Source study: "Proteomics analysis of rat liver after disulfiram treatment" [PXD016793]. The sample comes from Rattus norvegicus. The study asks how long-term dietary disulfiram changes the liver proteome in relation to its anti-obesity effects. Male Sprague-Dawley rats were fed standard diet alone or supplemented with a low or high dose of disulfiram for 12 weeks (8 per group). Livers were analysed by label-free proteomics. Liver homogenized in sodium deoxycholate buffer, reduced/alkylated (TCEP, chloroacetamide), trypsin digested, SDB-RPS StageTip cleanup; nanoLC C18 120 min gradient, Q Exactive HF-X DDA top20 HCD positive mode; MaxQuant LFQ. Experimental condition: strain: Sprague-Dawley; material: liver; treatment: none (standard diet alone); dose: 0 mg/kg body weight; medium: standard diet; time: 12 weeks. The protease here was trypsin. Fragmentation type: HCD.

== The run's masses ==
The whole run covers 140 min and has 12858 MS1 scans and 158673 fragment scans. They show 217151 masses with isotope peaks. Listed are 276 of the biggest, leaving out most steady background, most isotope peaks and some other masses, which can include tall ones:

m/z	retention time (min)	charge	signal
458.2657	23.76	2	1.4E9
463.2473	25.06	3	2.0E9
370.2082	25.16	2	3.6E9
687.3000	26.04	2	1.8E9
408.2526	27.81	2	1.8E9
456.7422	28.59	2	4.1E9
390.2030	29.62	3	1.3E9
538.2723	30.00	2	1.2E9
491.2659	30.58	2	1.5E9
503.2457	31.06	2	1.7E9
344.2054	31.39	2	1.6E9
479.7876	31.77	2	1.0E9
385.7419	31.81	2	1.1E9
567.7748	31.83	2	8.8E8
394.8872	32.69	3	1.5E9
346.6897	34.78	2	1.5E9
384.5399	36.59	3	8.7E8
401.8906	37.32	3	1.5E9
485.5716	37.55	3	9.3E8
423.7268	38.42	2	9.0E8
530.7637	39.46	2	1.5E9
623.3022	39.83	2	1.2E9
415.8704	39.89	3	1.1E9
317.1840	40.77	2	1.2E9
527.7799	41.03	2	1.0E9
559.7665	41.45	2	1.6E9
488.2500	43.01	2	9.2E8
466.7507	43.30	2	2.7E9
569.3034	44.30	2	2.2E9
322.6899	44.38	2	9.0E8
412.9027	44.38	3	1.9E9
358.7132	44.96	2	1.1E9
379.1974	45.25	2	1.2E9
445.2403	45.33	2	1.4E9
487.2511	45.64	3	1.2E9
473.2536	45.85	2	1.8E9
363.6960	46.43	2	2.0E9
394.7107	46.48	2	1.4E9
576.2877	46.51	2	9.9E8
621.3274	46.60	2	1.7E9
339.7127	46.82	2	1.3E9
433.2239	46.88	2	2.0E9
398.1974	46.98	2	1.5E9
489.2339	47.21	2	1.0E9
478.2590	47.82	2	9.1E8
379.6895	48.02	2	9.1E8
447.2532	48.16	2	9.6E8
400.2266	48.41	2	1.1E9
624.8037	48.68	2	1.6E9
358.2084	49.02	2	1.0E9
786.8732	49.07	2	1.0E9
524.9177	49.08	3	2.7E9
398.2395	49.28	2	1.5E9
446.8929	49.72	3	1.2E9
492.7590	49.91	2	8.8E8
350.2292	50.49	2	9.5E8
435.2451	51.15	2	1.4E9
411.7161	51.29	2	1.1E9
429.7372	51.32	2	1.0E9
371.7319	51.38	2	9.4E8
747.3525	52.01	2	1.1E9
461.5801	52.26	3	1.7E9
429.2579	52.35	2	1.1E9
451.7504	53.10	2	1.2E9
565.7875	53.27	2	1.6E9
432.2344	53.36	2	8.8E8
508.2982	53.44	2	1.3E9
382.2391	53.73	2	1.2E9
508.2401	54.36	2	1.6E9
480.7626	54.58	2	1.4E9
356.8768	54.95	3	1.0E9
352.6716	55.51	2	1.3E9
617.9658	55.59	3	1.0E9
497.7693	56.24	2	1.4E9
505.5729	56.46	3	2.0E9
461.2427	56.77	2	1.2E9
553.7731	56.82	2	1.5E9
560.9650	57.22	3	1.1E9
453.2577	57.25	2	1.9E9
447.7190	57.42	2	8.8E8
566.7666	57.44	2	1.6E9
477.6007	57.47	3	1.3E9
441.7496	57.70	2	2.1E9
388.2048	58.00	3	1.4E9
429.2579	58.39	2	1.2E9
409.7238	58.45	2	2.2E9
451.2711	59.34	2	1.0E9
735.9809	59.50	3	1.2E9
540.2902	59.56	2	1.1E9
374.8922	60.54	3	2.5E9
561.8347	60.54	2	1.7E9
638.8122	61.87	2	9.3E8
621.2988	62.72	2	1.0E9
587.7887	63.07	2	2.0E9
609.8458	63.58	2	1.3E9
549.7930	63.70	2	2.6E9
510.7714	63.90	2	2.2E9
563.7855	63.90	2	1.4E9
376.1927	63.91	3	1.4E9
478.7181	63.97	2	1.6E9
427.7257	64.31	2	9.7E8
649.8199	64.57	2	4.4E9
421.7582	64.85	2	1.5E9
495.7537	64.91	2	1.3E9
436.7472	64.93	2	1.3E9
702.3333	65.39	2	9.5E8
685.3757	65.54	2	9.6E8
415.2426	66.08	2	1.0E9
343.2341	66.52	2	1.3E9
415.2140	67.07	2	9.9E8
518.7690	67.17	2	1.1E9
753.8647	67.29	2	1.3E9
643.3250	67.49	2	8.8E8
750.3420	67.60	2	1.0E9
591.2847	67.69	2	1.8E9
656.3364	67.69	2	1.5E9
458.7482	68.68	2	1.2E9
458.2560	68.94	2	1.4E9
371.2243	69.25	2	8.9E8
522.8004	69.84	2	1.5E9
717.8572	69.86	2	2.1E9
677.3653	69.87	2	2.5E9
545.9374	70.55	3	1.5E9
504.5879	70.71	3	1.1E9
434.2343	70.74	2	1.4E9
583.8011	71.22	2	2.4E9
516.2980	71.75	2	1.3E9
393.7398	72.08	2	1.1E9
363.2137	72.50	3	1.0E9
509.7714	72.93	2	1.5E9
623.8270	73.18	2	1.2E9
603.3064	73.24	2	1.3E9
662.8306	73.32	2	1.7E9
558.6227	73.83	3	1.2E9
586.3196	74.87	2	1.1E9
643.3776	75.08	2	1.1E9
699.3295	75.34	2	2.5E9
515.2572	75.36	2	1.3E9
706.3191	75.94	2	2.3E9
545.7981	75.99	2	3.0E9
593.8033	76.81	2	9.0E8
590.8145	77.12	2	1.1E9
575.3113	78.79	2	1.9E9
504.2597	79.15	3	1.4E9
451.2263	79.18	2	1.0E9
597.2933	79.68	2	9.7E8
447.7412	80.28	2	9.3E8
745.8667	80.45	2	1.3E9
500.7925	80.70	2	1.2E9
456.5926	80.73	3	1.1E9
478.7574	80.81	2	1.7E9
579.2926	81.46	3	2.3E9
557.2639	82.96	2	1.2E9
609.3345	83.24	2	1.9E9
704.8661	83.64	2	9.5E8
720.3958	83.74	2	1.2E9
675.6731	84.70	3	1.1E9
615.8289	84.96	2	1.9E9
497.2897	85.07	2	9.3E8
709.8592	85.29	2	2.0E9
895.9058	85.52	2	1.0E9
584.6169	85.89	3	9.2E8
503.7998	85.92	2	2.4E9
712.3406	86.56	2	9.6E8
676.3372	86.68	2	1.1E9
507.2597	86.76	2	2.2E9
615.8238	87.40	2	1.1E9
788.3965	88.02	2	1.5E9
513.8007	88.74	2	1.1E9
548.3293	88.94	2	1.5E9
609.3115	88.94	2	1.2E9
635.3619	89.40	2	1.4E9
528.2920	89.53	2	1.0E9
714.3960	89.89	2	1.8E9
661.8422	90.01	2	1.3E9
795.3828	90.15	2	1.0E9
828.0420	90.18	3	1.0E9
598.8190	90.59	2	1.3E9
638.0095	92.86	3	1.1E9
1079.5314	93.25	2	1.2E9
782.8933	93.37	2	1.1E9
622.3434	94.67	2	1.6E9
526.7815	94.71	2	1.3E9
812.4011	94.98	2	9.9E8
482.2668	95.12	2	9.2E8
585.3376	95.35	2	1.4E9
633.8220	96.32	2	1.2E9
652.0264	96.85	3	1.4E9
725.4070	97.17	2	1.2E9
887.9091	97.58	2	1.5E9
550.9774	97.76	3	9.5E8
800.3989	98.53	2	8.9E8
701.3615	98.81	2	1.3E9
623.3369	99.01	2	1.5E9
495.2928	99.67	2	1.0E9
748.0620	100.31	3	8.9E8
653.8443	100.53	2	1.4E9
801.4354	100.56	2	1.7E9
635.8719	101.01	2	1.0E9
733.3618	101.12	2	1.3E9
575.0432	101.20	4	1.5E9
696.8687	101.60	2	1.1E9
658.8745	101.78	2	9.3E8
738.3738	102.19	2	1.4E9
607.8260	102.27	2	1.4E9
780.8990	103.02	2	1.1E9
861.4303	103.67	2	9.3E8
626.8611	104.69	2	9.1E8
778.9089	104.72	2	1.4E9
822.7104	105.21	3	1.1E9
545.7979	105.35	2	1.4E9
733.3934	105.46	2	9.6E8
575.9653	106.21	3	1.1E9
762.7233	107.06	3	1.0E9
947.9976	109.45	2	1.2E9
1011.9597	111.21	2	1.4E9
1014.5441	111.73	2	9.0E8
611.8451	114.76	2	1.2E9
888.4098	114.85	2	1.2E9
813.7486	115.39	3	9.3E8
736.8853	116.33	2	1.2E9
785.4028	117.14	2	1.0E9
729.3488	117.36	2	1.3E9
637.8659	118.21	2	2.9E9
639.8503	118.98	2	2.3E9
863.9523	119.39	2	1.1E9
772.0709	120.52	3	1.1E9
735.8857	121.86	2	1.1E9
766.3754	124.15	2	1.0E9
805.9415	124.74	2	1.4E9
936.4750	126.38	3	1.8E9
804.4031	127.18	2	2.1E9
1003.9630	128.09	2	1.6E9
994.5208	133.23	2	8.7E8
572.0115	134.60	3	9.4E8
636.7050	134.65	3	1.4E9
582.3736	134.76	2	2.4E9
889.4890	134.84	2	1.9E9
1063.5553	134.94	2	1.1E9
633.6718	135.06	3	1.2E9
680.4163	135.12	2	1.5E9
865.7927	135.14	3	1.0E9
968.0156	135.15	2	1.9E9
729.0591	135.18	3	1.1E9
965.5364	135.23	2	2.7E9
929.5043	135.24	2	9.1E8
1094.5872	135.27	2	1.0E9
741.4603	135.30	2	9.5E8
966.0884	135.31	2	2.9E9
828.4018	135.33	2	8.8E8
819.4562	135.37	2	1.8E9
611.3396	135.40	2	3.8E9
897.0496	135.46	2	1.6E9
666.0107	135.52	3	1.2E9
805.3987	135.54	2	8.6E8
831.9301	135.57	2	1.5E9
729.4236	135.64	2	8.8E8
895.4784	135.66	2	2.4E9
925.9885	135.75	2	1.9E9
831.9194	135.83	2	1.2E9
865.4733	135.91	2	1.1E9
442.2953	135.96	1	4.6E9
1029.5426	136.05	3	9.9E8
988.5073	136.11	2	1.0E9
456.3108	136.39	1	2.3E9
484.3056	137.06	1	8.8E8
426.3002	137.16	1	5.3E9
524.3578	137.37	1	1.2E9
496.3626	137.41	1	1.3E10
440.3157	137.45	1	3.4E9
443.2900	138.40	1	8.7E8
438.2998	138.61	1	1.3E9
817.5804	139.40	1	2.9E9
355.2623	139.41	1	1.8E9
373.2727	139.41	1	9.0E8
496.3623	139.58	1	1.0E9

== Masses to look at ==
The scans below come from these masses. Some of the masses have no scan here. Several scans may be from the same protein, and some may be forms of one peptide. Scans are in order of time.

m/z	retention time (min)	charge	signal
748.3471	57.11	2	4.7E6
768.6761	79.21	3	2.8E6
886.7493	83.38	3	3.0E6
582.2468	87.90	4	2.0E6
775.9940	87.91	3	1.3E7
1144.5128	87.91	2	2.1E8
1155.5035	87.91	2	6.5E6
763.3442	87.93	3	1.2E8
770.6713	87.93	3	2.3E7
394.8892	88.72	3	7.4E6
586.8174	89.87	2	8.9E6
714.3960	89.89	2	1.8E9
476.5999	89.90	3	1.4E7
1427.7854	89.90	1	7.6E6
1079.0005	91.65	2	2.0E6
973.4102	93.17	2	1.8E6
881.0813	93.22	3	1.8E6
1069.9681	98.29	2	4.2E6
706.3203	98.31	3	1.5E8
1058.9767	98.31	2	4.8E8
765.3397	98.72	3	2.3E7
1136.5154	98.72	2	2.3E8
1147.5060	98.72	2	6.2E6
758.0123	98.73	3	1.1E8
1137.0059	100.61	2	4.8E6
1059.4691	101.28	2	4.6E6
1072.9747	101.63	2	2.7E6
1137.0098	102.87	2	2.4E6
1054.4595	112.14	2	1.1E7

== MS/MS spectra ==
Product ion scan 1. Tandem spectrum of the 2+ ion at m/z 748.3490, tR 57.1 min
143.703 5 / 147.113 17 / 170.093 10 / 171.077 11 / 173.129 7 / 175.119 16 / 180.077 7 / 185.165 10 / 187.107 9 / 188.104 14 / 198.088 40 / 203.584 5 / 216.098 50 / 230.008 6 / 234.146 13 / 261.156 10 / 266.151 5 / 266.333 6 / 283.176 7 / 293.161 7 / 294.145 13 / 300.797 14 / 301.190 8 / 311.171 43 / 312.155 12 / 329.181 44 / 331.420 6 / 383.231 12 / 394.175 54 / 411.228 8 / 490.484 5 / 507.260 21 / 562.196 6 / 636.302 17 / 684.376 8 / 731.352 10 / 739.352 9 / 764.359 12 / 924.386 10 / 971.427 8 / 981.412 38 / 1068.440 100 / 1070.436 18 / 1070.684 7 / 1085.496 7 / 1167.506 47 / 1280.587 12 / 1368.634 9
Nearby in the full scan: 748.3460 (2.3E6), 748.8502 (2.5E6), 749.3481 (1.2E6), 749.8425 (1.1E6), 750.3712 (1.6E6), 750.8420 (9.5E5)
Rank 1: QSIVSGC[Carbamidomethyl]QEIC[Carbamidomethyl]SK 99%
Annotated peaks: {"147.113": "y1", "234.146": "y2", "394.175": "y3", "507.260": "y4", "636.302": "y5", "764.359": "y6", "924.386": "y7", "981.412": "y8", "1068.440": "y9", "1167.506": "y10", "1280.587": "y11", "216.098": "b2", "329.181": "b3", "198.088": "b2-H2O", "311.171": "b3-H2O", "312.155": "b3-NH3", "411.228": "b4-NH3", "971.427": "b9-H2O", "1085.496": "b10-NH3", "188.104": "a2", "301.190": "a3", "739.352": "prec-H2O++", "187.107": "internal VS"}

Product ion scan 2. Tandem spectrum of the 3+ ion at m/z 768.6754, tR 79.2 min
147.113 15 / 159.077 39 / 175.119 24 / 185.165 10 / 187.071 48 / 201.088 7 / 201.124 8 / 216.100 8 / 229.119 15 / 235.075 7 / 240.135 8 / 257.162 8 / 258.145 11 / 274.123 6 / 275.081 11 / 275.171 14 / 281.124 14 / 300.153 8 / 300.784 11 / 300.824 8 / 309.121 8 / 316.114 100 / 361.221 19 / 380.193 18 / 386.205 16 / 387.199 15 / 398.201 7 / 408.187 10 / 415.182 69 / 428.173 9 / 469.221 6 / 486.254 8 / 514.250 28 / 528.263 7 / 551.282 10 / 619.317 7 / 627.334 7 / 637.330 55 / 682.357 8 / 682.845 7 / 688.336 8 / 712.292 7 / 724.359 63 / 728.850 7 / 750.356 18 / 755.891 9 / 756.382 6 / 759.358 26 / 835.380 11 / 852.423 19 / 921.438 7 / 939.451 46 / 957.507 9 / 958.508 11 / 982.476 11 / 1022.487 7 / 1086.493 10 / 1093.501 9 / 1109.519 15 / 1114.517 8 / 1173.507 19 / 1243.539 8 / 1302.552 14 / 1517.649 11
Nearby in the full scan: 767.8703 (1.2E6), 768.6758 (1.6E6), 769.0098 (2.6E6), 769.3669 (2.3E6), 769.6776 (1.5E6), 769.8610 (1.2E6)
Rank 1: DAEVVLC[Carbamidomethyl]GGTESM[Oxidation]SQSP[Oxidation]YSVR 75%; alternatively something unlisted 25%
Annotated peaks: {"175.119": "y1", "361.221": "y3", "637.330": "y5", "724.359": "y6", "852.423": "y7", "939.451": "y8", "1086.493": "y9", "1173.507": "y10", "1302.552": "y11", "1517.649": "y14", "187.071": "b2", "316.114": "b3", "415.182": "b4", "514.250": "b5", "627.334": "b6", "257.162": "y2-NH3", "619.317": "y5-H2O", "921.438": "y8-H2O", "1022.487": "y9-CH4SO", "1109.519": "y10-CH4SO", "159.077": "a2", "486.254": "a5", "201.088": "internal AE", "201.124": "internal EV-CO", "229.119": "internal EV", "235.075": "internal SM[Oxidation]", "274.123": "internal LC[Carbamidomethyl]", "275.081": "internal C[Carbamidomethyl]GG", "300.153": "internal AEV"}

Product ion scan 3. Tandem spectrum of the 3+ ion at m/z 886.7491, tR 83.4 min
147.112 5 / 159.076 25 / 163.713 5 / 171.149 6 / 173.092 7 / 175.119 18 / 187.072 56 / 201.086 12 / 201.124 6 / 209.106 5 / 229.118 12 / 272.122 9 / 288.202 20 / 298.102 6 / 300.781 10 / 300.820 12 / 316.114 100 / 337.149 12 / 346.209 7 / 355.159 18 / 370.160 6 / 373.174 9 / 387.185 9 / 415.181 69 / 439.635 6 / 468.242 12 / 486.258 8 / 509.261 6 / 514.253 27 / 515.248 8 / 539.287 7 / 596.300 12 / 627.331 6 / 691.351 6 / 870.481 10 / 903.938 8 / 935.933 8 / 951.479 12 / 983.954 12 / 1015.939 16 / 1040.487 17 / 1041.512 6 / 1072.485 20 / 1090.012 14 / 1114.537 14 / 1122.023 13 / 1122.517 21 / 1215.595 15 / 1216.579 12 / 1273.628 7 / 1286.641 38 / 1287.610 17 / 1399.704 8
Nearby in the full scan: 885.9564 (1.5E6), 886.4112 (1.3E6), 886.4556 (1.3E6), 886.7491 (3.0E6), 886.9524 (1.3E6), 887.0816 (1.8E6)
Rank 1: DAEVVLC[Carbamidomethyl]GGTESM[Oxidation]SQSPYSVRNVR as its M+1 isotope 90%
Annotated peaks: {"175.119": "y1", "539.287": "y9++", "935.933": "y17++", "1015.939": "y18++", "1072.485": "y19++", "1122.023": "y20++", "187.072": "b2", "316.114": "b3", "415.181": "b4", "514.253": "b5", "627.331": "b6", "903.938": "y17-CH4SO++", "983.954": "y18-CH4SO++", "1040.487": "y19-CH4SO++", "298.102": "b3-H2O", "159.076": "a2", "387.185": "a4", "173.092": "internal AE-CO", "201.086": "internal AE", "201.124": "internal EV-CO", "229.118": "internal EV", "1122.517": "y20++ iso1"}

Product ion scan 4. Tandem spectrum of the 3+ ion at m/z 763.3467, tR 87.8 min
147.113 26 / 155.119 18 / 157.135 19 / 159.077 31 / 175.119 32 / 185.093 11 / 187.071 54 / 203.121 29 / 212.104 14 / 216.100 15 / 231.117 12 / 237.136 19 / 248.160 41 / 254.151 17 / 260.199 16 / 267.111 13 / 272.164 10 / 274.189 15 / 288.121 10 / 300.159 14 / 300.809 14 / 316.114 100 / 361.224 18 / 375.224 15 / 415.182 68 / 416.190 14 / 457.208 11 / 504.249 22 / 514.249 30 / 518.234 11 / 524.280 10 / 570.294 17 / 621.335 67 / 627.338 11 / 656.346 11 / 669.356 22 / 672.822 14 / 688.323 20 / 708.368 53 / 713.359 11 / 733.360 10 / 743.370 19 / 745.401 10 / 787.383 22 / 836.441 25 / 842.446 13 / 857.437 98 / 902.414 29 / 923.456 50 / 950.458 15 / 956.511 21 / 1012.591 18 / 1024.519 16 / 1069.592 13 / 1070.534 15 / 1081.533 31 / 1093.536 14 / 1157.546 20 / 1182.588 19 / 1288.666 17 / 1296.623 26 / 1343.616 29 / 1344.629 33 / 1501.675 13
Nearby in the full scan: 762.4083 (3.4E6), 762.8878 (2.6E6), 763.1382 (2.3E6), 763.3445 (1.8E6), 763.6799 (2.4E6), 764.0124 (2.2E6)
Rank 1: DAEVVLC[Carbamidomethyl]GGTESM[Oxidation]SQSPYSVR 99%
Annotated peaks: {"175.119": "y1", "274.189": "y2", "361.224": "y3", "524.280": "y4", "621.335": "y5", "708.368": "y6", "836.441": "y7", "923.456": "y8", "1157.546": "y10", "1501.675": "y14", "187.071": "b2", "316.114": "b3", "415.182": "b4", "514.249": "b5", "627.338": "b6", "159.077": "a2", "288.121": "a3", "216.100": "internal GGT"}

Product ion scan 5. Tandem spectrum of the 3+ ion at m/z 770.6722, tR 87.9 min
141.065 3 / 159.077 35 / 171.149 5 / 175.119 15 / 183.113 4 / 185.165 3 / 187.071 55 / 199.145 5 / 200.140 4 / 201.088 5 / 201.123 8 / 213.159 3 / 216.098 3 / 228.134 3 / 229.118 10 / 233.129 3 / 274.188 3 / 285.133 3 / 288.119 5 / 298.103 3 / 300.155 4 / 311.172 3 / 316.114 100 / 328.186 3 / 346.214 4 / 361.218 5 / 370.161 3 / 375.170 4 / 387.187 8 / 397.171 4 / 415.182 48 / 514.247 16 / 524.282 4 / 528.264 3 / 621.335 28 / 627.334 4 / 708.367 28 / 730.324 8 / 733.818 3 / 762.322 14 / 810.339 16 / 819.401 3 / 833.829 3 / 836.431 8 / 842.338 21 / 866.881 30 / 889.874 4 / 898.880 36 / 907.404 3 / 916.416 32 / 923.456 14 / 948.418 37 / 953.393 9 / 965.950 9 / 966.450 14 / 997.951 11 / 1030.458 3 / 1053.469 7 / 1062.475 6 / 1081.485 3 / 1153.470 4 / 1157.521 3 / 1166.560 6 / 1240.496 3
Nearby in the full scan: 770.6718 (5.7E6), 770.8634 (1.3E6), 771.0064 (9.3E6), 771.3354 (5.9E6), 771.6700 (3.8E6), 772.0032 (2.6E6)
Against scan 4, this peptide measures about 21.98 Da heavier. Shared peaks include that scan's y2, y3, y4, y5, y6, y7, y8 and y10.
Rank 1: DAEVVLC[Carbamidomethyl]GGTESM[Oxidation]SQSPYSVR with a sodium ion in place of a proton (+21.982 Da); the site is not settled 90%
Annotated peaks: {"175.119": "y1", "274.188": "y2", "361.218": "y3", "524.282": "y4", "621.335": "y5", "311.172": "y5++", "708.367": "y6", "836.431": "y7", "923.456": "y8", "1157.521": "y10", "733.818": "y13++", "762.322": "y14++", "842.338": "y15++", "898.880": "y16++", "948.418": "y17++", "997.951": "y18++", "1062.475": "y19++", "187.071": "b2", "316.114": "b3", "415.182": "b4", "514.247": "b5", "627.334": "b6", "1153.470": "b11", "819.401": "y7-NH3", "1053.469": "y9-NH3", "730.324": "y14-CH4SO++", "810.339": "y15-CH4SO++", "833.829": "y15-NH3++", "866.881": "y16-CH4SO++", "889.874": "y16-H2O++", "916.416": "y17-CH4SO++", "965.950": "y18-CH4SO++", "298.103": "b3-H2O", "397.171": "b4-H2O", "159.077": "a2", "288.119": "a3", "387.187": "a4", "171.149": "internal VV-CO", "185.165": "internal VL-CO", "199.145": "internal VV", "201.088": "internal AE", "201.123": "internal EV-CO", "213.159": "internal VL", "216.098": "internal SQ", "229.118": "internal EV", "300.155": "internal AEV", "328.186": "internal EVV", "966.450": "y18-CH4SO++ iso1"}

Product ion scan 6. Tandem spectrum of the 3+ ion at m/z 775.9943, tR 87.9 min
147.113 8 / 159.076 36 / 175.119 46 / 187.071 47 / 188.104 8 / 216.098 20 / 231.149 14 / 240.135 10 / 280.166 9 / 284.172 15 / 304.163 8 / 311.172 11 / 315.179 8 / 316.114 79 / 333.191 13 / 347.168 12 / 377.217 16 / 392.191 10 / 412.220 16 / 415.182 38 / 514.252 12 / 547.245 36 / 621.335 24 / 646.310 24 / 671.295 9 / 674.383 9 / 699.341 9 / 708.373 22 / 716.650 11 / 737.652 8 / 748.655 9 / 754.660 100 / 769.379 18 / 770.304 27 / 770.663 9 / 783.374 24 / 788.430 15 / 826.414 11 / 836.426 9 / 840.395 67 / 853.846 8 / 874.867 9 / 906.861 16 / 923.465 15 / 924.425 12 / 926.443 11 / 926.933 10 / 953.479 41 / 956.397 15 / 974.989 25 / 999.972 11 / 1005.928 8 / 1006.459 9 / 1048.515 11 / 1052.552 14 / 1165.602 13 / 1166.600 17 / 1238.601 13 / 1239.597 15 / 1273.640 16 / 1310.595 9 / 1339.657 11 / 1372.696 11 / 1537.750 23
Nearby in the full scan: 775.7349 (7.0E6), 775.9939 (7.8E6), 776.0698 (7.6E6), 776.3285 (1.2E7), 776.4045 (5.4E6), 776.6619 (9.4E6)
Relative to scan 4, the neutral mass is about 37.94 Da heavier. Recurring here: scan 4's b3, b4, b5, y1, y5, y6, y7 and y8.
Rank 1: DAEVVLC[Carbamidomethyl]GGTESM[Oxidation]SQSPYSVR plus a calcium ion in place of two protons (+37.947 Da), site not determined 90%
Annotated peaks: {"175.119": "y1", "621.335": "y5", "311.172": "y5++", "708.373": "y6", "836.426": "y7", "923.465": "y8", "770.304": "y14++", "906.861": "y16++", "956.397": "y17++", "1005.928": "y18++", "737.652": "y20+++", "187.071": "b2", "316.114": "b3", "415.182": "b4", "514.252": "b5", "874.867": "y16-CH4SO++", "159.076": "a2", "754.660": "prec-CH4SO+++", "216.098": "internal GGT"}

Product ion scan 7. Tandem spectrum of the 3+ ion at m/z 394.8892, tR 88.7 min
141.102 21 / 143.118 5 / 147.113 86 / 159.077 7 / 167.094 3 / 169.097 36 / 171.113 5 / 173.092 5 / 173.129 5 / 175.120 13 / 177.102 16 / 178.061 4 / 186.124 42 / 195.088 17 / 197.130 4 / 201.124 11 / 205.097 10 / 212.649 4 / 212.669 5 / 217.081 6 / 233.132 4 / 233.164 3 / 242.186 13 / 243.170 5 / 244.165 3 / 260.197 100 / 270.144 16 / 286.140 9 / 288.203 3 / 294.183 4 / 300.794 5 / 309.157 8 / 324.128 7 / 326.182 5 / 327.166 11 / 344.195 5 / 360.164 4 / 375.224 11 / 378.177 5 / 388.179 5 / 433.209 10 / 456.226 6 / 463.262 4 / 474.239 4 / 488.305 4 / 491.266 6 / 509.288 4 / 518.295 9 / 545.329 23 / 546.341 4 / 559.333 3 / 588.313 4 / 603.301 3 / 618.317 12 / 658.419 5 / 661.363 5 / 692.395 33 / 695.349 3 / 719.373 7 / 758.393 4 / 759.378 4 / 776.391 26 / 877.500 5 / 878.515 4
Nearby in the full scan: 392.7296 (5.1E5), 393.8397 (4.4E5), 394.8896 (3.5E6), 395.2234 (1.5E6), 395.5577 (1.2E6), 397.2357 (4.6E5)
Rank 1: FGTK[Carbamidomethyl]FGLDLK 75%; alternatively something unlisted 25%
Annotated peaks: {"147.113": "y1", "260.197": "y2", "375.224": "y3", "488.305": "y4", "545.329": "y5", "692.395": "y6", "518.295": "y9++", "205.097": "b2", "491.266": "b4", "695.349": "b6", "242.186": "y2-H2O", "243.170": "y2-NH3", "509.288": "y9-H2O++", "474.239": "b4-NH3", "177.102": "a2", "463.262": "a4", "143.118": "internal GL-CO", "159.077": "internal GT", "171.113": "internal GL", "286.140": "internal GLD", "326.182": "internal GTK[Carbamidomethyl]-H2O", "344.195": "internal GTK[Carbamidomethyl]", "433.209": "internal FGLD"}

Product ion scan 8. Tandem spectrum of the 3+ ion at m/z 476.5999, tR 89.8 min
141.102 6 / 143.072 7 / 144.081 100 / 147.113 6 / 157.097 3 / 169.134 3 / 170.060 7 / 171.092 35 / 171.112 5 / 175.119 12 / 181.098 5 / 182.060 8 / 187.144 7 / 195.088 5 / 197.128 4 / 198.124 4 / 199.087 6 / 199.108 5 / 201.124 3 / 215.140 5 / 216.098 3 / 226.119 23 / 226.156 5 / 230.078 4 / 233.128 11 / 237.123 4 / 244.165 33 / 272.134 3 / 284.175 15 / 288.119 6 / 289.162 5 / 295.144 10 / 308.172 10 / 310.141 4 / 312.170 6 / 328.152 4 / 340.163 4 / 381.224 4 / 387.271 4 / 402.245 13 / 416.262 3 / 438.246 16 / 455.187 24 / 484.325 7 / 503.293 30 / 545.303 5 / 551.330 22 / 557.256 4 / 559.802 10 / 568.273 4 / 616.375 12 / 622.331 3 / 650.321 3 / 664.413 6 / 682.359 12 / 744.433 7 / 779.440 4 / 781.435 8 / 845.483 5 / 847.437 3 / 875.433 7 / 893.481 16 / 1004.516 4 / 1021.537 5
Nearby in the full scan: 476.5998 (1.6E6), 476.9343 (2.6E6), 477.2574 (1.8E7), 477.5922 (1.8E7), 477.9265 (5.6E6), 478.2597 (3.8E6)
Rank 1: VGVPTETGALTLNR 90%
Annotated peaks: {"175.119": "y1", "289.162": "y2", "402.245": "y3", "503.293": "y4", "616.375": "y5", "744.433": "y7", "845.483": "y8", "157.097": "b2", "272.134": "y2-NH3"}

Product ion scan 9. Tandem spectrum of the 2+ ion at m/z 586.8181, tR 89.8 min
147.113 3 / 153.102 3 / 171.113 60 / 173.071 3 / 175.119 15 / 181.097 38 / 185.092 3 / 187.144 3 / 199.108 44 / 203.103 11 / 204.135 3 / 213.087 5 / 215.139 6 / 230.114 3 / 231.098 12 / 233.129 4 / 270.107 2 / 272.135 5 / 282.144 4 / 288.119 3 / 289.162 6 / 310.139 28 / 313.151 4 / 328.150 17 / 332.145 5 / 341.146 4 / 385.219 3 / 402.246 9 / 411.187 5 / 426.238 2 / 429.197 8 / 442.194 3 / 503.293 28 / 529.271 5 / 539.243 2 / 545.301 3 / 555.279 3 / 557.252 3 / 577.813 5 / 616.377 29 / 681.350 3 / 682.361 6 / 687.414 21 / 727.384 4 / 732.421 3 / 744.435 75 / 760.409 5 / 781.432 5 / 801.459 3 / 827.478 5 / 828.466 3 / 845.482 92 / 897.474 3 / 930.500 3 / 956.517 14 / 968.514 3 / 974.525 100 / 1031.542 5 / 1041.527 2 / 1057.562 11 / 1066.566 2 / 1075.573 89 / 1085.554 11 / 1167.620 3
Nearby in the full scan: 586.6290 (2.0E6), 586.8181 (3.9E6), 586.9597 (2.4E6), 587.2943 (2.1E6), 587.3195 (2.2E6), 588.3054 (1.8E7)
Against scan 8, this peptide measures about 255.16 Da lighter. The two peak together, so the shorter may have broken off the longer in the ion source. The peaks in common include scan 8's y1, y2, y3, y4, y5, y7 and y8.
Rank 1: PTETGALTLNR 99%
Annotated peaks: {"175.119": "y1", "289.162": "y2", "402.246": "y3", "503.293": "y4", "616.377": "y5", "687.414": "y6", "744.435": "y7", "845.482": "y8", "974.525": "y9", "1075.573": "y10", "199.108": "b2", "328.150": "b3", "429.197": "b4", "557.252": "b6", "272.135": "y2-NH3", "385.219": "y3-NH3", "827.478": "y8-H2O", "956.517": "y9-H2O", "1057.562": "y10-H2O", "181.097": "b2-H2O", "310.139": "b3-H2O", "411.187": "b4-H2O", "539.243": "b6-H2O", "171.113": "a2", "577.813": "prec-H2O++", "187.144": "internal LT-CO", "203.103": "internal TE-CO", "213.087": "internal TE-H2O", "215.139": "internal LT", "230.114": "internal TGA", "231.098": "internal TE", "270.107": "internal ETG-H2O", "288.119": "internal ETG", "332.145": "internal TET"}

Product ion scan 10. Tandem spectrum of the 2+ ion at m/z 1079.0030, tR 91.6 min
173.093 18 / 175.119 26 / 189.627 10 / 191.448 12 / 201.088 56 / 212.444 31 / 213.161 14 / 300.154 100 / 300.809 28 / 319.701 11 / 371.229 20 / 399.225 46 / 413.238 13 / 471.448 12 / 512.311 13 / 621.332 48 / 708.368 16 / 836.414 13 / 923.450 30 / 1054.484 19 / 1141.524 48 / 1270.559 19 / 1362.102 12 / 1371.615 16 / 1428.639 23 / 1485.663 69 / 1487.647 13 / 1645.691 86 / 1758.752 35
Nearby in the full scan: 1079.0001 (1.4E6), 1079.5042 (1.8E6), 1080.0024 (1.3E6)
Compared with scan 4, this peptide measures about 131.03 Da lighter. The peaks in common include scan 4's y1, y5, y6 and y8.
Rank 1: AEVVLC[Carbamidomethyl]GGTESMSQSPYSVR 99%
Annotated peaks: {"175.119": "y1", "621.332": "y5", "708.368": "y6", "836.414": "y7", "923.450": "y8", "1054.484": "y9", "1141.524": "y10", "1270.559": "y11", "1371.615": "y12", "1428.639": "y13", "1485.663": "y14", "1645.691": "y15", "1758.752": "y16", "201.088": "b2", "300.154": "b3", "399.225": "b4", "512.311": "b5", "173.093": "a2", "371.229": "a4", "213.161": "internal VL"}

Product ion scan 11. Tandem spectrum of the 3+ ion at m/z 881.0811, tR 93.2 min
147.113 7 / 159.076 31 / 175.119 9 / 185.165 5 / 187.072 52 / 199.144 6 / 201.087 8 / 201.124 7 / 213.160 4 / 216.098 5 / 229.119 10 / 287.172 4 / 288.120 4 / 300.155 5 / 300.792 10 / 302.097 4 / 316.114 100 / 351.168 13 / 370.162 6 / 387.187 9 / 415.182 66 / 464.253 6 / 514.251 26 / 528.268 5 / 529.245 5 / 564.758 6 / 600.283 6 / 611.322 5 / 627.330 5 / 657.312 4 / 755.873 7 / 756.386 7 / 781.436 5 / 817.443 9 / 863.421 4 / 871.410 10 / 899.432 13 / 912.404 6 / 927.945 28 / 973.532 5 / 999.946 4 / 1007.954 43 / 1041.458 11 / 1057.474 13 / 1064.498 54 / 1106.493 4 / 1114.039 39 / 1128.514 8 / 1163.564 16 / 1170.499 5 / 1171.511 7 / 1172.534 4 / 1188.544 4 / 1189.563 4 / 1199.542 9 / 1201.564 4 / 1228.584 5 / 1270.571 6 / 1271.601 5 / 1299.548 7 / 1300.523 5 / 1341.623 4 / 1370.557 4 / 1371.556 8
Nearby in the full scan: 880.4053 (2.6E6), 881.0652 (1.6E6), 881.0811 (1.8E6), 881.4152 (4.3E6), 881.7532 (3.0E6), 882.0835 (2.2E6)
Compared with scan 4, the neutral mass is about 353.20 Da heavier. Recurring here: that scan's b2, b3, b4, b5, b6 and y1.
Rank 1: DAEVVLC[Carbamidomethyl]GGTESMSQSPYSVRNVR 90%
Annotated peaks: {"175.119": "y1", "755.873": "y13++", "899.432": "y16++", "927.945": "y17++", "1007.954": "y18++", "1064.498": "y19++", "1114.039": "y20++", "1163.564": "y21++", "187.072": "b2", "316.114": "b3", "415.182": "b4", "514.251": "b5", "627.330": "b6", "973.532": "y8-NH3", "159.076": "a2", "288.120": "a3", "387.187": "a4", "185.165": "internal VL-CO", "199.144": "internal VV", "201.087": "internal AE", "201.124": "internal EV-CO", "213.160": "internal VL", "216.098": "internal SQ", "229.119": "internal EV", "300.155": "internal AEV"}

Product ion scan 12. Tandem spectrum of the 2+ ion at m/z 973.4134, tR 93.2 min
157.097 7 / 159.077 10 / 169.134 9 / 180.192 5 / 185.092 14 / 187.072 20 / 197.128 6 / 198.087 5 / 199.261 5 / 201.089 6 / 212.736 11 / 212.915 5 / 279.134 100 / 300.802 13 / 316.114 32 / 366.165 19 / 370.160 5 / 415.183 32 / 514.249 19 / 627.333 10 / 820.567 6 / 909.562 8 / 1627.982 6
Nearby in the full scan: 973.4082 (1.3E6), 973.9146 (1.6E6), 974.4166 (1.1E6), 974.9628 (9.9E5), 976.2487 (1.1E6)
Relative to scan 4, this peptide measures about 342.21 Da lighter. The peaks in common include that scan's b2, b3, b4, b5 and b6. Shifted by that mass: that scan's y5 to 279.134 (y2 here), y6 to 366.165 (y3 here).
Rank 1: DAEVVLC[Carbamidomethyl]GGTESM[Oxidation]SQSPY 90%
Annotated peaks: {"279.134": "y2", "366.165": "y3", "187.072": "b2", "316.114": "b3", "415.183": "b4", "514.249": "b5", "627.333": "b6", "159.077": "a2", "157.097": "internal SP-CO", "185.092": "internal SP", "201.089": "internal AE"}

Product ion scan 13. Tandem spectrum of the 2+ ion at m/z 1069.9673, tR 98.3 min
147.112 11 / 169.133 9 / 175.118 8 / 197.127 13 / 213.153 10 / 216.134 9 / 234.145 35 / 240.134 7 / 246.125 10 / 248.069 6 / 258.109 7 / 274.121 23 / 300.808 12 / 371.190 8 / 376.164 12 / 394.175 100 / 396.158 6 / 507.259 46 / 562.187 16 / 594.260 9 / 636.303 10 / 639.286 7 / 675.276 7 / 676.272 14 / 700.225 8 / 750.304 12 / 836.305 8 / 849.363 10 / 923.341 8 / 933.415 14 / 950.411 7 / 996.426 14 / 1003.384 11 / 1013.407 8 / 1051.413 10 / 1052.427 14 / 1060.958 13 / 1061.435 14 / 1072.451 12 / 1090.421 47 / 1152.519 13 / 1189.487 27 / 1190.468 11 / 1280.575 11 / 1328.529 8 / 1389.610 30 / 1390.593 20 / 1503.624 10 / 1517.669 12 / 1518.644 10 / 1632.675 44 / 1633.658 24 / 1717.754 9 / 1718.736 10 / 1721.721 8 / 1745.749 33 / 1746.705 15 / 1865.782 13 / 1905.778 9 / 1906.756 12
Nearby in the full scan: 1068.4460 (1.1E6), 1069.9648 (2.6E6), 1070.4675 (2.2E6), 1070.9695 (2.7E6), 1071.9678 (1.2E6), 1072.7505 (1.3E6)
Rank 1: unassigned

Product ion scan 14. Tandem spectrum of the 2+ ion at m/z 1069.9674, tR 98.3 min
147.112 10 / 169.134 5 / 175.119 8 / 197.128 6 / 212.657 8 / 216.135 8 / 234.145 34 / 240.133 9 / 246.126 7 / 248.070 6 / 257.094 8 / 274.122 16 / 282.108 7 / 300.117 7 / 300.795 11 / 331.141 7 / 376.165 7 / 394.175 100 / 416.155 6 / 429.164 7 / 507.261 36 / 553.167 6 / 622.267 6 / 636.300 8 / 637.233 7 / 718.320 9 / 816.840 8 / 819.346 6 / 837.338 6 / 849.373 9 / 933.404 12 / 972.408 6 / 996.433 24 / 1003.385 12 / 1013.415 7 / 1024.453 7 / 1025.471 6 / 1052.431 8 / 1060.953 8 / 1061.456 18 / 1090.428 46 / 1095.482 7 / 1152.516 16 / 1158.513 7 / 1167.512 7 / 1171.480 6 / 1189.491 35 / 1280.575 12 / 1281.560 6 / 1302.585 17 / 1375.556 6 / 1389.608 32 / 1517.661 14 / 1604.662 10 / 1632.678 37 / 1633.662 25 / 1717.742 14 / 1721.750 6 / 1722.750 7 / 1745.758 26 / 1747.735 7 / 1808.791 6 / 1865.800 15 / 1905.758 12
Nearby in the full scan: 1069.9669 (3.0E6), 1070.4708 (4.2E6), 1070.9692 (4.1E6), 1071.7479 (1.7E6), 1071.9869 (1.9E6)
Rank 1: no peptide assigned

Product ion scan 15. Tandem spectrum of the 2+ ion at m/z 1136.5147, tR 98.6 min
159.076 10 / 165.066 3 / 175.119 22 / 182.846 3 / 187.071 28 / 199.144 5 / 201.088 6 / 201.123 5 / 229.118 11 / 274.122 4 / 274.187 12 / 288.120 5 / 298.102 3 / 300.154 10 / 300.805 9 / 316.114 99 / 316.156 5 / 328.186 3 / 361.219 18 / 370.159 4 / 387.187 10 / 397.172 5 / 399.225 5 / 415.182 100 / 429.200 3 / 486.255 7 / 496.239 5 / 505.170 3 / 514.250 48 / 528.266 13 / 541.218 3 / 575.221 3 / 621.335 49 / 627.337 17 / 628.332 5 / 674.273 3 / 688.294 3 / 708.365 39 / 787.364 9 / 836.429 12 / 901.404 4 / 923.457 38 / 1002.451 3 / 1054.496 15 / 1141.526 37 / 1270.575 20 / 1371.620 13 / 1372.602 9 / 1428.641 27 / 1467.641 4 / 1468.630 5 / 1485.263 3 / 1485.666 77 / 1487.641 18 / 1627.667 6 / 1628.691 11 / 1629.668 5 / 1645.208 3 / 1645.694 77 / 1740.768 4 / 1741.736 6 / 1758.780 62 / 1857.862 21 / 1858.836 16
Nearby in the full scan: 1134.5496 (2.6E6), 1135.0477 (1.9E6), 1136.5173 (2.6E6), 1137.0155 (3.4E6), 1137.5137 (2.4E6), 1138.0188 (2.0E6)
Against scan 4, the neutral mass is about 16.00 Da lighter. Shared peaks include scan 4's b6, y1, y2, y3, y5, y6, y7 and y8. Shifted by that mass: scan 4's y10 to 1141.526, y14 to 1485.666.
Rank 1: DAEVVLC[Carbamidomethyl]GGTESMSQSPYSVR 99%
Annotated peaks: {"175.119": "y1", "274.187": "y2", "361.219": "y3", "621.335": "y5", "708.365": "y6", "836.429": "y7", "923.457": "y8", "1054.496": "y9", "1141.526": "y10", "1270.575": "y11", "1371.620": "y12", "1428.641": "y13", "1485.666": "y14", "1645.694": "y15", "1758.780": "y16", "187.071": "b2", "316.114": "b3", "415.182": "b4", "514.250": "b5", "627.337": "b6", "787.364": "b7", "901.404": "b9", "1002.451": "b10", "1467.641": "y14-H2O", "1468.630": "y14-NH3", "1740.768": "y16-H2O", "1741.736": "y16-NH3", "298.102": "b3-H2O", "397.172": "b4-H2O", "496.239": "b5-H2O", "159.076": "a2", "288.120": "a3", "387.187": "a4", "486.255": "a5", "199.144": "internal VV", "201.088": "internal AE", "201.123": "internal EV-CO", "229.118": "internal EV", "274.122": "internal LC[Carbamidomethyl]", "300.154": "internal AEV", "328.186": "internal EVV", "399.225": "internal AEVV"}

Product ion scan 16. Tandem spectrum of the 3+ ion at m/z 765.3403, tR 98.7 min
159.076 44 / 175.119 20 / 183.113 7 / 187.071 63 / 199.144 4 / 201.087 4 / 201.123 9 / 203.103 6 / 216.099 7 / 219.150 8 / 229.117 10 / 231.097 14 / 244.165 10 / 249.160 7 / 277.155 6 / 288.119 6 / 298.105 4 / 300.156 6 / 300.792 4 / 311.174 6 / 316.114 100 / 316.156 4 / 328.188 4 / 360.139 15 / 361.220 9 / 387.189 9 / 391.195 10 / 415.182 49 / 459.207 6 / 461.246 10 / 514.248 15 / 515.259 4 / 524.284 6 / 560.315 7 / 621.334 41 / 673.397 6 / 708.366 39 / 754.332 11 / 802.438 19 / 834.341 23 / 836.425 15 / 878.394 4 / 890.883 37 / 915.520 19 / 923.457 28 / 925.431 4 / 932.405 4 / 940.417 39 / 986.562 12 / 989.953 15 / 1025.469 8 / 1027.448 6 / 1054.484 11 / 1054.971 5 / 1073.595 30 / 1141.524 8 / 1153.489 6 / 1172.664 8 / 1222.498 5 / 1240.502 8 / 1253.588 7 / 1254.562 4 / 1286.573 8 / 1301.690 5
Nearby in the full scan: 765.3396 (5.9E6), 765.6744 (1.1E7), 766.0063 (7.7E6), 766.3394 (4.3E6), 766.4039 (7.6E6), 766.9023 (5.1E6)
Relative to scan 5, this peptide measures about 16.00 Da lighter. Shared peaks include scan 5's y1, y3, y4, y5, y5++, y6, y7 and y8. Moved by the same mass, divided by the ion's charge: that scan's y10 to 1141.524, y14++ to 754.332, y15++ to 834.341, y16++ to 890.883, y17++ to 940.417.
Rank 1: DAEVVLC[Carbamidomethyl]GGTESMSQSPYSVR plus a sodium ion in place of a proton (+21.982 Da), site not determined 90%
Annotated peaks: {"175.119": "y1", "361.220": "y3", "524.284": "y4", "621.334": "y5", "311.174": "y5++", "708.366": "y6", "836.425": "y7", "923.457": "y8", "1141.524": "y10", "754.332": "y14++", "834.341": "y15++", "890.883": "y16++", "940.417": "y17++", "989.953": "y18++", "187.071": "b2", "316.114": "b3", "415.182": "b4", "514.248": "b5", "1153.489": "b11", "1240.502": "b12", "298.105": "b3-H2O", "1222.498": "b12-H2O", "159.076": "a2", "288.119": "a3", "387.189": "a4", "199.144": "internal VV", "201.087": "internal AE", "201.123": "internal EV-CO", "216.099": "internal SQ", "229.117": "internal EV", "300.156": "internal AEV", "328.188": "internal EVV"}

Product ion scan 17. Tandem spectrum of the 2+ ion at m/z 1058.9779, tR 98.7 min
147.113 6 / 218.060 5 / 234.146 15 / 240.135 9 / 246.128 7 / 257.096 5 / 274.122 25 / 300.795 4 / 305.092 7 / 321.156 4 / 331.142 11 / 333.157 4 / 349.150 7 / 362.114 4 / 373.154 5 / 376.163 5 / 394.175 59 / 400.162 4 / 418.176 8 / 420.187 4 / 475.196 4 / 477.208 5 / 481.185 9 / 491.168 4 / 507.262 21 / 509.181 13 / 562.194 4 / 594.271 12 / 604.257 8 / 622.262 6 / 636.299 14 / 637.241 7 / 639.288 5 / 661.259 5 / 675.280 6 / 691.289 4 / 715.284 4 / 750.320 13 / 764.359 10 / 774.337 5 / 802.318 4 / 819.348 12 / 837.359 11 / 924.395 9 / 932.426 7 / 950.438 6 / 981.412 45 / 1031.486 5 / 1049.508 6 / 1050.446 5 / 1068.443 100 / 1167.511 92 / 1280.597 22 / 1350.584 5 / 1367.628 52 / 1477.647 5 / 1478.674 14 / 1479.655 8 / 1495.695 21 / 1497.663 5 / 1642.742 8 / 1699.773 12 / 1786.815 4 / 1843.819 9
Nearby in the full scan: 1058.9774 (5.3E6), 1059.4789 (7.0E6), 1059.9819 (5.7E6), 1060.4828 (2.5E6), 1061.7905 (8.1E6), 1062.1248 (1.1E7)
Compared with scan 1, the neutral mass is about 621.26 Da heavier. The peaks in common include scan 1's y4, y5, y6, y7, y8, y9, y10 and y11. Moved by the same mass: scan 1's b2 to 837.359 (b8 here), b3 to 950.438 (b9 here).
Rank 1: LC[Carbamidomethyl]GSGFQSIVSGC[Carbamidomethyl]QEIC[Carbamidomethyl]SK 99%
Annotated peaks: {"147.113": "y1", "234.146": "y2", "394.175": "y3", "507.262": "y4", "636.299": "y5", "764.359": "y6", "924.395": "y7", "981.412": "y8", "1068.443": "y9", "1167.511": "y10", "1280.597": "y11", "1367.628": "y12", "1495.695": "y13", "1642.742": "y14", "1699.773": "y15", "1786.815": "y16", "1843.819": "y17", "274.122": "b2", "331.142": "b3", "418.176": "b4", "475.196": "b5", "622.262": "b6", "750.320": "b7", "837.359": "b8", "950.438": "b9", "1049.508": "b10", "376.163": "y3-H2O", "1478.674": "y13-NH3", "400.162": "b4-H2O", "604.257": "b6-H2O", "819.348": "b8-H2O", "932.426": "b9-H2O", "1031.486": "b10-H2O", "246.128": "a2", "594.271": "a6", "218.060": "internal C[Carbamidomethyl]G", "305.092": "internal C[Carbamidomethyl]GS", "333.157": "internal GFQ", "349.150": "internal GSGF", "362.114": "internal C[Carbamidomethyl]GSG", "420.187": "internal SGFQ"}

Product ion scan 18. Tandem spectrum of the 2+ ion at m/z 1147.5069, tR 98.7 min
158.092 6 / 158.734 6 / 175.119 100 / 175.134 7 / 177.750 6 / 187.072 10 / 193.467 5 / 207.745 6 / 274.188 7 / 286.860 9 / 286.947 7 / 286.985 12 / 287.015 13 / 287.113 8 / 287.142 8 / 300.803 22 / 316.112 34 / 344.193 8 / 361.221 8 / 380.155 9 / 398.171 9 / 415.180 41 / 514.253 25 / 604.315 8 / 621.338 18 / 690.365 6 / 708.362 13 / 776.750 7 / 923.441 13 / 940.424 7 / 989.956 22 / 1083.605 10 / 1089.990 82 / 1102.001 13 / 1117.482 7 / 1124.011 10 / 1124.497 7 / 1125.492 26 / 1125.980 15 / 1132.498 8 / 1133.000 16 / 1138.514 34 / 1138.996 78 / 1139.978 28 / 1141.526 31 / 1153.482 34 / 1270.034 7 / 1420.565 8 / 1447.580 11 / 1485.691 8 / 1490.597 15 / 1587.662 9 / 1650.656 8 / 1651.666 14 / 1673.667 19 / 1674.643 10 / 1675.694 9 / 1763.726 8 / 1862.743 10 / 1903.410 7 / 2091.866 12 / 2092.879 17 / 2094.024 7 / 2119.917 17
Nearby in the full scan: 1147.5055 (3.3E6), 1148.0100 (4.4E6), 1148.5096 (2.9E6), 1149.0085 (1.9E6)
The same neutral mass as scan 16, in a different charge state and at about the same time. Shared peaks include that scan's y1, y3, y5, y6, y8, y10, y17++ and y18++.
Rank 1: DAEVVLC[Carbamidomethyl]GGTESMSQSPYSVR and a sodium ion in place of a proton (+21.982 Da), position not fixed by the fragments 90%
Annotated peaks: {"175.119": "y1", "274.188": "y2", "361.221": "y3", "621.338": "y5", "708.362": "y6", "923.441": "y8", "1141.526": "y10", "940.424": "y17++", "989.956": "y18++", "1089.990": "y20++", "187.072": "b2", "316.112": "b3", "415.180": "b4", "514.253": "b5", "1153.482": "b11", "1673.667": "b16", "2119.917": "b20", "158.092": "y1-NH3", "344.193": "y3-NH3", "604.315": "y5-NH3", "690.365": "y6-H2O", "1124.497": "y10-NH3", "1490.597": "y14-NH3", "1650.656": "y15-NH3", "1763.726": "y16-NH3", "1125.492": "a11", "1138.514": "prec-H2O++", "1138.996": "prec-NH3++", "1651.666": "y15-NH3 iso1"}

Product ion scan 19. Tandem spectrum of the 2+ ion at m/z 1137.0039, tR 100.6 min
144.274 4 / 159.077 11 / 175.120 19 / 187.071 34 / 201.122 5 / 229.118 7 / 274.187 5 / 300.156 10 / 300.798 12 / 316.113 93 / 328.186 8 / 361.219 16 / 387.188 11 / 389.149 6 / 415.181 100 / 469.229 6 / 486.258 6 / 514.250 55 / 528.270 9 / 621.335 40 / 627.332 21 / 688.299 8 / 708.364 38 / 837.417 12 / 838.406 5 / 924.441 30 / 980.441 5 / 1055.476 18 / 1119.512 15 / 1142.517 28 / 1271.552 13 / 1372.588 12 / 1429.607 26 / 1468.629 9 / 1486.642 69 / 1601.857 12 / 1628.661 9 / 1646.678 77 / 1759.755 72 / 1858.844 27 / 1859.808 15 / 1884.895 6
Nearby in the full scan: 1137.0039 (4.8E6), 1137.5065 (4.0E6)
Relative to scan 15, this peptide measures about 0.98 Da heavier. The peaks in common include that scan's b4, b5, b6, y1, y2, y3, y5 and y6. Moved by the same mass: that scan's y7 to 837.417, y8 to 924.441, y9 to 1055.476, y10 to 1142.517, y11 to 1271.552.
Rank 1: DAEVVLC[Carbamidomethyl]GGTESMSQ[Deamidated]SPYSVR 99%
Annotated peaks: {"175.120": "y1", "274.187": "y2", "361.219": "y3", "621.335": "y5", "708.364": "y6", "837.417": "y7", "924.441": "y8", "1055.476": "y9", "1142.517": "y10", "1271.552": "y11", "1372.588": "y12", "1429.607": "y13", "1486.642": "y14", "1646.678": "y15", "1759.755": "y16", "1858.844": "y17", "187.071": "b2", "316.113": "b3", "415.181": "b4", "514.250": "b5", "627.332": "b6", "1468.629": "y14-H2O", "1628.661": "y15-H2O", "159.077": "a2", "387.188": "a4", "486.258": "a5", "201.122": "internal EV-CO", "229.118": "internal EV", "300.156": "internal AEV", "328.186": "internal EVV"}

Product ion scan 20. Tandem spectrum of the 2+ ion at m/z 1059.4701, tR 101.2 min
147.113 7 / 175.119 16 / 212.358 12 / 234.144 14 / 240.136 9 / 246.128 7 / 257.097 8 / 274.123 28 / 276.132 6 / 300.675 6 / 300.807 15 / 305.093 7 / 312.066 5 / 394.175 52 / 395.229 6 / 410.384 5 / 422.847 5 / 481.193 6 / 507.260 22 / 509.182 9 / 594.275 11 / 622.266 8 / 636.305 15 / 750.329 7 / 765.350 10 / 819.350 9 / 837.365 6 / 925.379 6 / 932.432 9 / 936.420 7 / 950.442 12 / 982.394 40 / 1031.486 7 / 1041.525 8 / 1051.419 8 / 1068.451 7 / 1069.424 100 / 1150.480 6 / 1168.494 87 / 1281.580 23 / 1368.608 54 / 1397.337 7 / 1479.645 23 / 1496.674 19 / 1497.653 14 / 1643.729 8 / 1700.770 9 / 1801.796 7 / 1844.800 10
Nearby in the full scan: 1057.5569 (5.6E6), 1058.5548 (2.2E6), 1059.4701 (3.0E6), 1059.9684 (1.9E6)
Compared with scan 17, the neutral mass is about 0.98 Da heavier. Recurring here: scan 17's b7, b8, b9, y1, y2, y3, y4 and y5. Moved by the same mass: scan 17's y6 to 765.350, y7 to 925.379, y8 to 982.394, y9 to 1069.424, y10 to 1168.494.
Rank 1: LC[Carbamidomethyl]GSGFQSIVSGC[Carbamidomethyl]Q[Deamidated]EIC[Carbamidomethyl]SK 99%
Annotated peaks: {"147.113": "y1", "234.144": "y2", "394.175": "y3", "507.260": "y4", "636.305": "y5", "765.350": "y6", "925.379": "y7", "982.394": "y8", "1069.424": "y9", "1168.494": "y10", "1281.580": "y11", "1368.608": "y12", "1496.674": "y13", "1643.729": "y14", "1700.770": "y15", "1844.800": "y17", "274.123": "b2", "622.266": "b6", "750.329": "b7", "837.365": "b8", "950.442": "b9", "1051.419": "y9-H2O", "1150.480": "y10-H2O", "1479.645": "y13-NH3", "819.350": "b8-H2O", "932.432": "b9-H2O", "1031.486": "b10-H2O", "246.128": "a2", "594.275": "a6", "305.093": "internal C[Carbamidomethyl]GS"}

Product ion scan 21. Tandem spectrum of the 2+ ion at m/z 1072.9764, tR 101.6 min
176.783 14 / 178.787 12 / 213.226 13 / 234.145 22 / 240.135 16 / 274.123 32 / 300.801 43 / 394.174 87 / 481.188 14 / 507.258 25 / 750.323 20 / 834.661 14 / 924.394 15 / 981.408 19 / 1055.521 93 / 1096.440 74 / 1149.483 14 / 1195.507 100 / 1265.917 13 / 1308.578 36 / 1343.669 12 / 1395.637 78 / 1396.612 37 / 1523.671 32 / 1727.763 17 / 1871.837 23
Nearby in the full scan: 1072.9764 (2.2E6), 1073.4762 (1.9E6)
Compared with scan 17, this peptide measures about 28.00 Da heavier. The peaks in common include scan 17's b2, b7, y2, y3, y4, y7 and y8. Shifted by that mass: scan 17's y9 to 1096.440, y10 to 1195.507, y11 to 1308.578, y12 to 1395.637, y13 to 1523.671.
Rank 1: LC[Carbamidomethyl]GSGFQSIVS[Formyl]GC[Carbamidomethyl]QEIC[Carbamidomethyl]SK 90%
Annotated peaks: {"234.145": "y2", "394.174": "y3", "507.258": "y4", "924.394": "y7", "981.408": "y8", "1096.440": "y9", "1195.507": "y10", "1308.578": "y11", "1395.637": "y12", "1523.671": "y13", "1727.763": "y15", "1871.837": "y17", "274.123": "b2", "750.323": "b7"}

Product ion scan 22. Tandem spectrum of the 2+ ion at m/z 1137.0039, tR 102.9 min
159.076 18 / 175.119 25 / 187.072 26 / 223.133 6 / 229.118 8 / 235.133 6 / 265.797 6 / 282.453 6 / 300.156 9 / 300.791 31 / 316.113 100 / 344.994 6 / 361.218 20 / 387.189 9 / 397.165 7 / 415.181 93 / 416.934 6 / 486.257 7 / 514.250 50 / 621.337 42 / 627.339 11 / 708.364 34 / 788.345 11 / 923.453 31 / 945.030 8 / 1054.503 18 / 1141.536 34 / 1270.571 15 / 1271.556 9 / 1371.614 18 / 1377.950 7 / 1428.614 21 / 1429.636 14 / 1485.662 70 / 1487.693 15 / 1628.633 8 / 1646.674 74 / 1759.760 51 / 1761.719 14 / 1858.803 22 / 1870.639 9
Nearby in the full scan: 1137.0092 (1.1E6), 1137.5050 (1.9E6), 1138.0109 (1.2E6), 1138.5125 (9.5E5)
Rank 1: unidentified

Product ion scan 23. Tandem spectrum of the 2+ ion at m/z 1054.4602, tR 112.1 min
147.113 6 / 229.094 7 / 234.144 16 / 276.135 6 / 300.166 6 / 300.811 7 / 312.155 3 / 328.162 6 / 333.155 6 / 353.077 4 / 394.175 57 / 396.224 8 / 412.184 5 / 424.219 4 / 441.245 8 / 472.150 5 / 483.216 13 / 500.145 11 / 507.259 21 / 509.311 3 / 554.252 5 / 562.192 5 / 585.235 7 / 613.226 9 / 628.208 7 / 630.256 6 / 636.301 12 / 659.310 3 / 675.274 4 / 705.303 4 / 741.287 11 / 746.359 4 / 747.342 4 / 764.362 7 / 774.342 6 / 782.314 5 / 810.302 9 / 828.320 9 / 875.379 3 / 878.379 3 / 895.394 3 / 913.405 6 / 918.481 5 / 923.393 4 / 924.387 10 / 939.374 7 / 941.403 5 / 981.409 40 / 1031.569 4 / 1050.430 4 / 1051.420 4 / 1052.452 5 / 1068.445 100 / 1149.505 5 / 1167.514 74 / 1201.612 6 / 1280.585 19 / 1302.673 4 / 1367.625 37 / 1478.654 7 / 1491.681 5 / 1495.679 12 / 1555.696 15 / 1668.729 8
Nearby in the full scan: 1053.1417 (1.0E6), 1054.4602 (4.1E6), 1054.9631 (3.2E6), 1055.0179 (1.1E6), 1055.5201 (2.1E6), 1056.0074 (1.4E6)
Compared with scan 17, this peptide measures about 9.04 Da lighter. Shared peaks include that scan's y6, y7, y8, y9, y10, y11, y12 and y13. Shifted by that mass: scan 17's b6 to 613.226, b7 to 741.287, b8 to 828.320, b9 to 941.403.
Rank 1: LC[Trioxidation]GSGFQSIVSGC[Carbamidomethyl]QEIC[Carbamidomethyl]SK 80%; alternatively something unlisted 20%
Annotated peaks: {"147.113": "y1", "234.144": "y2", "394.175": "y3", "507.259": "y4", "636.301": "y5", "764.362": "y6", "924.387": "y7", "981.409": "y8", "1068.445": "y9", "1167.514": "y10", "1280.585": "y11", "1367.625": "y12", "1495.679": "y13", "613.226": "b6", "741.287": "b7", "828.320": "b8", "941.403": "b9", "746.359": "y6-H2O", "747.342": "y6-NH3", "1050.430": "y9-H2O", "1051.420": "y9-NH3", "1149.505": "y10-H2O", "1478.654": "y13-NH3", "913.405": "y17-H2O++", "810.302": "b8-H2O", "923.393": "b9-H2O", "585.235": "a6", "276.135": "internal FQ", "333.155": "internal GFQ", "353.077": "internal C[Trioxidation]GSG"}

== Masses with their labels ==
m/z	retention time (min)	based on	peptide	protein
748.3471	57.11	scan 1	QSIVSGC[Carbamidomethyl]QEIC[Carbamidomethyl]SK	Acaa2
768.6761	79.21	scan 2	DAEVVLC[Carbamidomethyl]GGTESM[Oxidation]SQSP[Oxidation]YSVR (uncertain)	Acaa2, if the peptide is right
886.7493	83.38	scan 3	DAEVVLC[Carbamidomethyl]GGTESM[Oxidation]SQSPYSVRNVR as its M+1 isotope	Acaa2
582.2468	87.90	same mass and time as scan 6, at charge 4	DAEVVLC[Carbamidomethyl]GGTESM[Oxidation]SQSPYSVR + a calcium ion in place of two protons (+37.947 Da) (site open)	Acaa2
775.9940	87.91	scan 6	DAEVVLC[Carbamidomethyl]GGTESM[Oxidation]SQSPYSVR, carrying a calcium ion in place of two protons (+37.947 Da) at an undetermined site	Acaa2
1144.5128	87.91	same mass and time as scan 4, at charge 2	DAEVVLC[Carbamidomethyl]GGTESM[Oxidation]SQSPYSVR	Acaa2
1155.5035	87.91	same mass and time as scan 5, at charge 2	DAEVVLC[Carbamidomethyl]GGTESM[Oxidation]SQSPYSVR with a sodium ion in place of a proton (+21.982 Da); the site is not settled	Acaa2
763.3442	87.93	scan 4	DAEVVLC[Carbamidomethyl]GGTESM[Oxidation]SQSPYSVR	Acaa2
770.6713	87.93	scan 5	DAEVVLC[Carbamidomethyl]GGTESM[Oxidation]SQSPYSVR and a sodium ion in place of a proton (+21.982 Da), position not fixed by the fragments	Acaa2
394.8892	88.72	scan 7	FGTK[Carbamidomethyl]FGLDLK (uncertain)	Acaa2, if the peptide is right
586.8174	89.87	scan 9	PTETGALTLNR	Acaa2
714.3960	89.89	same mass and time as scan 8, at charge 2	VGVPTETGALTLNR	Acaa2
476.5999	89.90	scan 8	VGVPTETGALTLNR	Acaa2
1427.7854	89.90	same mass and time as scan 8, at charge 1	VGVPTETGALTLNR	Acaa2
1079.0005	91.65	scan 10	AEVVLC[Carbamidomethyl]GGTESMSQSPYSVR	Acaa2
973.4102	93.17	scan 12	DAEVVLC[Carbamidomethyl]GGTESM[Oxidation]SQSPY	Acaa2
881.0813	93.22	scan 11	DAEVVLC[Carbamidomethyl]GGTESMSQSPYSVRNVR	Acaa2
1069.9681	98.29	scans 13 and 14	not assigned	-
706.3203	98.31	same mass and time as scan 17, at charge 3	LC[Carbamidomethyl]GSGFQSIVSGC[Carbamidomethyl]QEIC[Carbamidomethyl]SK	Acaa2
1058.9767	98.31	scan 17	LC[Carbamidomethyl]GSGFQSIVSGC[Carbamidomethyl]QEIC[Carbamidomethyl]SK	Acaa2
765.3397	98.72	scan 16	DAEVVLC[Carbamidomethyl]GGTESMSQSPYSVR + a sodium ion in place of a proton (+21.982 Da) (site open)	Acaa2
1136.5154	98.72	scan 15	DAEVVLC[Carbamidomethyl]GGTESMSQSPYSVR	Acaa2
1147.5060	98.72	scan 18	DAEVVLC[Carbamidomethyl]GGTESMSQSPYSVR, carrying a sodium ion in place of a proton (+21.982 Da) at an undetermined site	Acaa2
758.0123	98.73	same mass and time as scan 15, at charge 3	DAEVVLC[Carbamidomethyl]GGTESMSQSPYSVR	Acaa2
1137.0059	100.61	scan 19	DAEVVLC[Carbamidomethyl]GGTESMSQ[Deamidated]SPYSVR	Acaa2
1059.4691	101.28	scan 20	LC[Carbamidomethyl]GSGFQSIVSGC[Carbamidomethyl]Q[Deamidated]EIC[Carbamidomethyl]SK	Acaa2
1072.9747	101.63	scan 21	LC[Carbamidomethyl]GSGFQSIVS[Formyl]GC[Carbamidomethyl]QEIC[Carbamidomethyl]SK	Acaa2
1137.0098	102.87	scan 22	not assigned	-
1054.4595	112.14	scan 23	LC[Trioxidation]GSGFQSIVSGC[Carbamidomethyl]QEIC[Carbamidomethyl]SK (uncertain)	Acaa2, if the peptide is right

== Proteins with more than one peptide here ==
- Scans 1, 3, 4, 5, 6, 8, 9, 10, 11, 12, 15, 16, 17, 18, 19, 20 and 21: 8 peptides of 3-ketoacyl-CoA thiolase, mitochondrial (Acaa2, P13437). These scans cover residues 77-133 of its 397 residues. Scans 2, 7 and 23 may belong here too.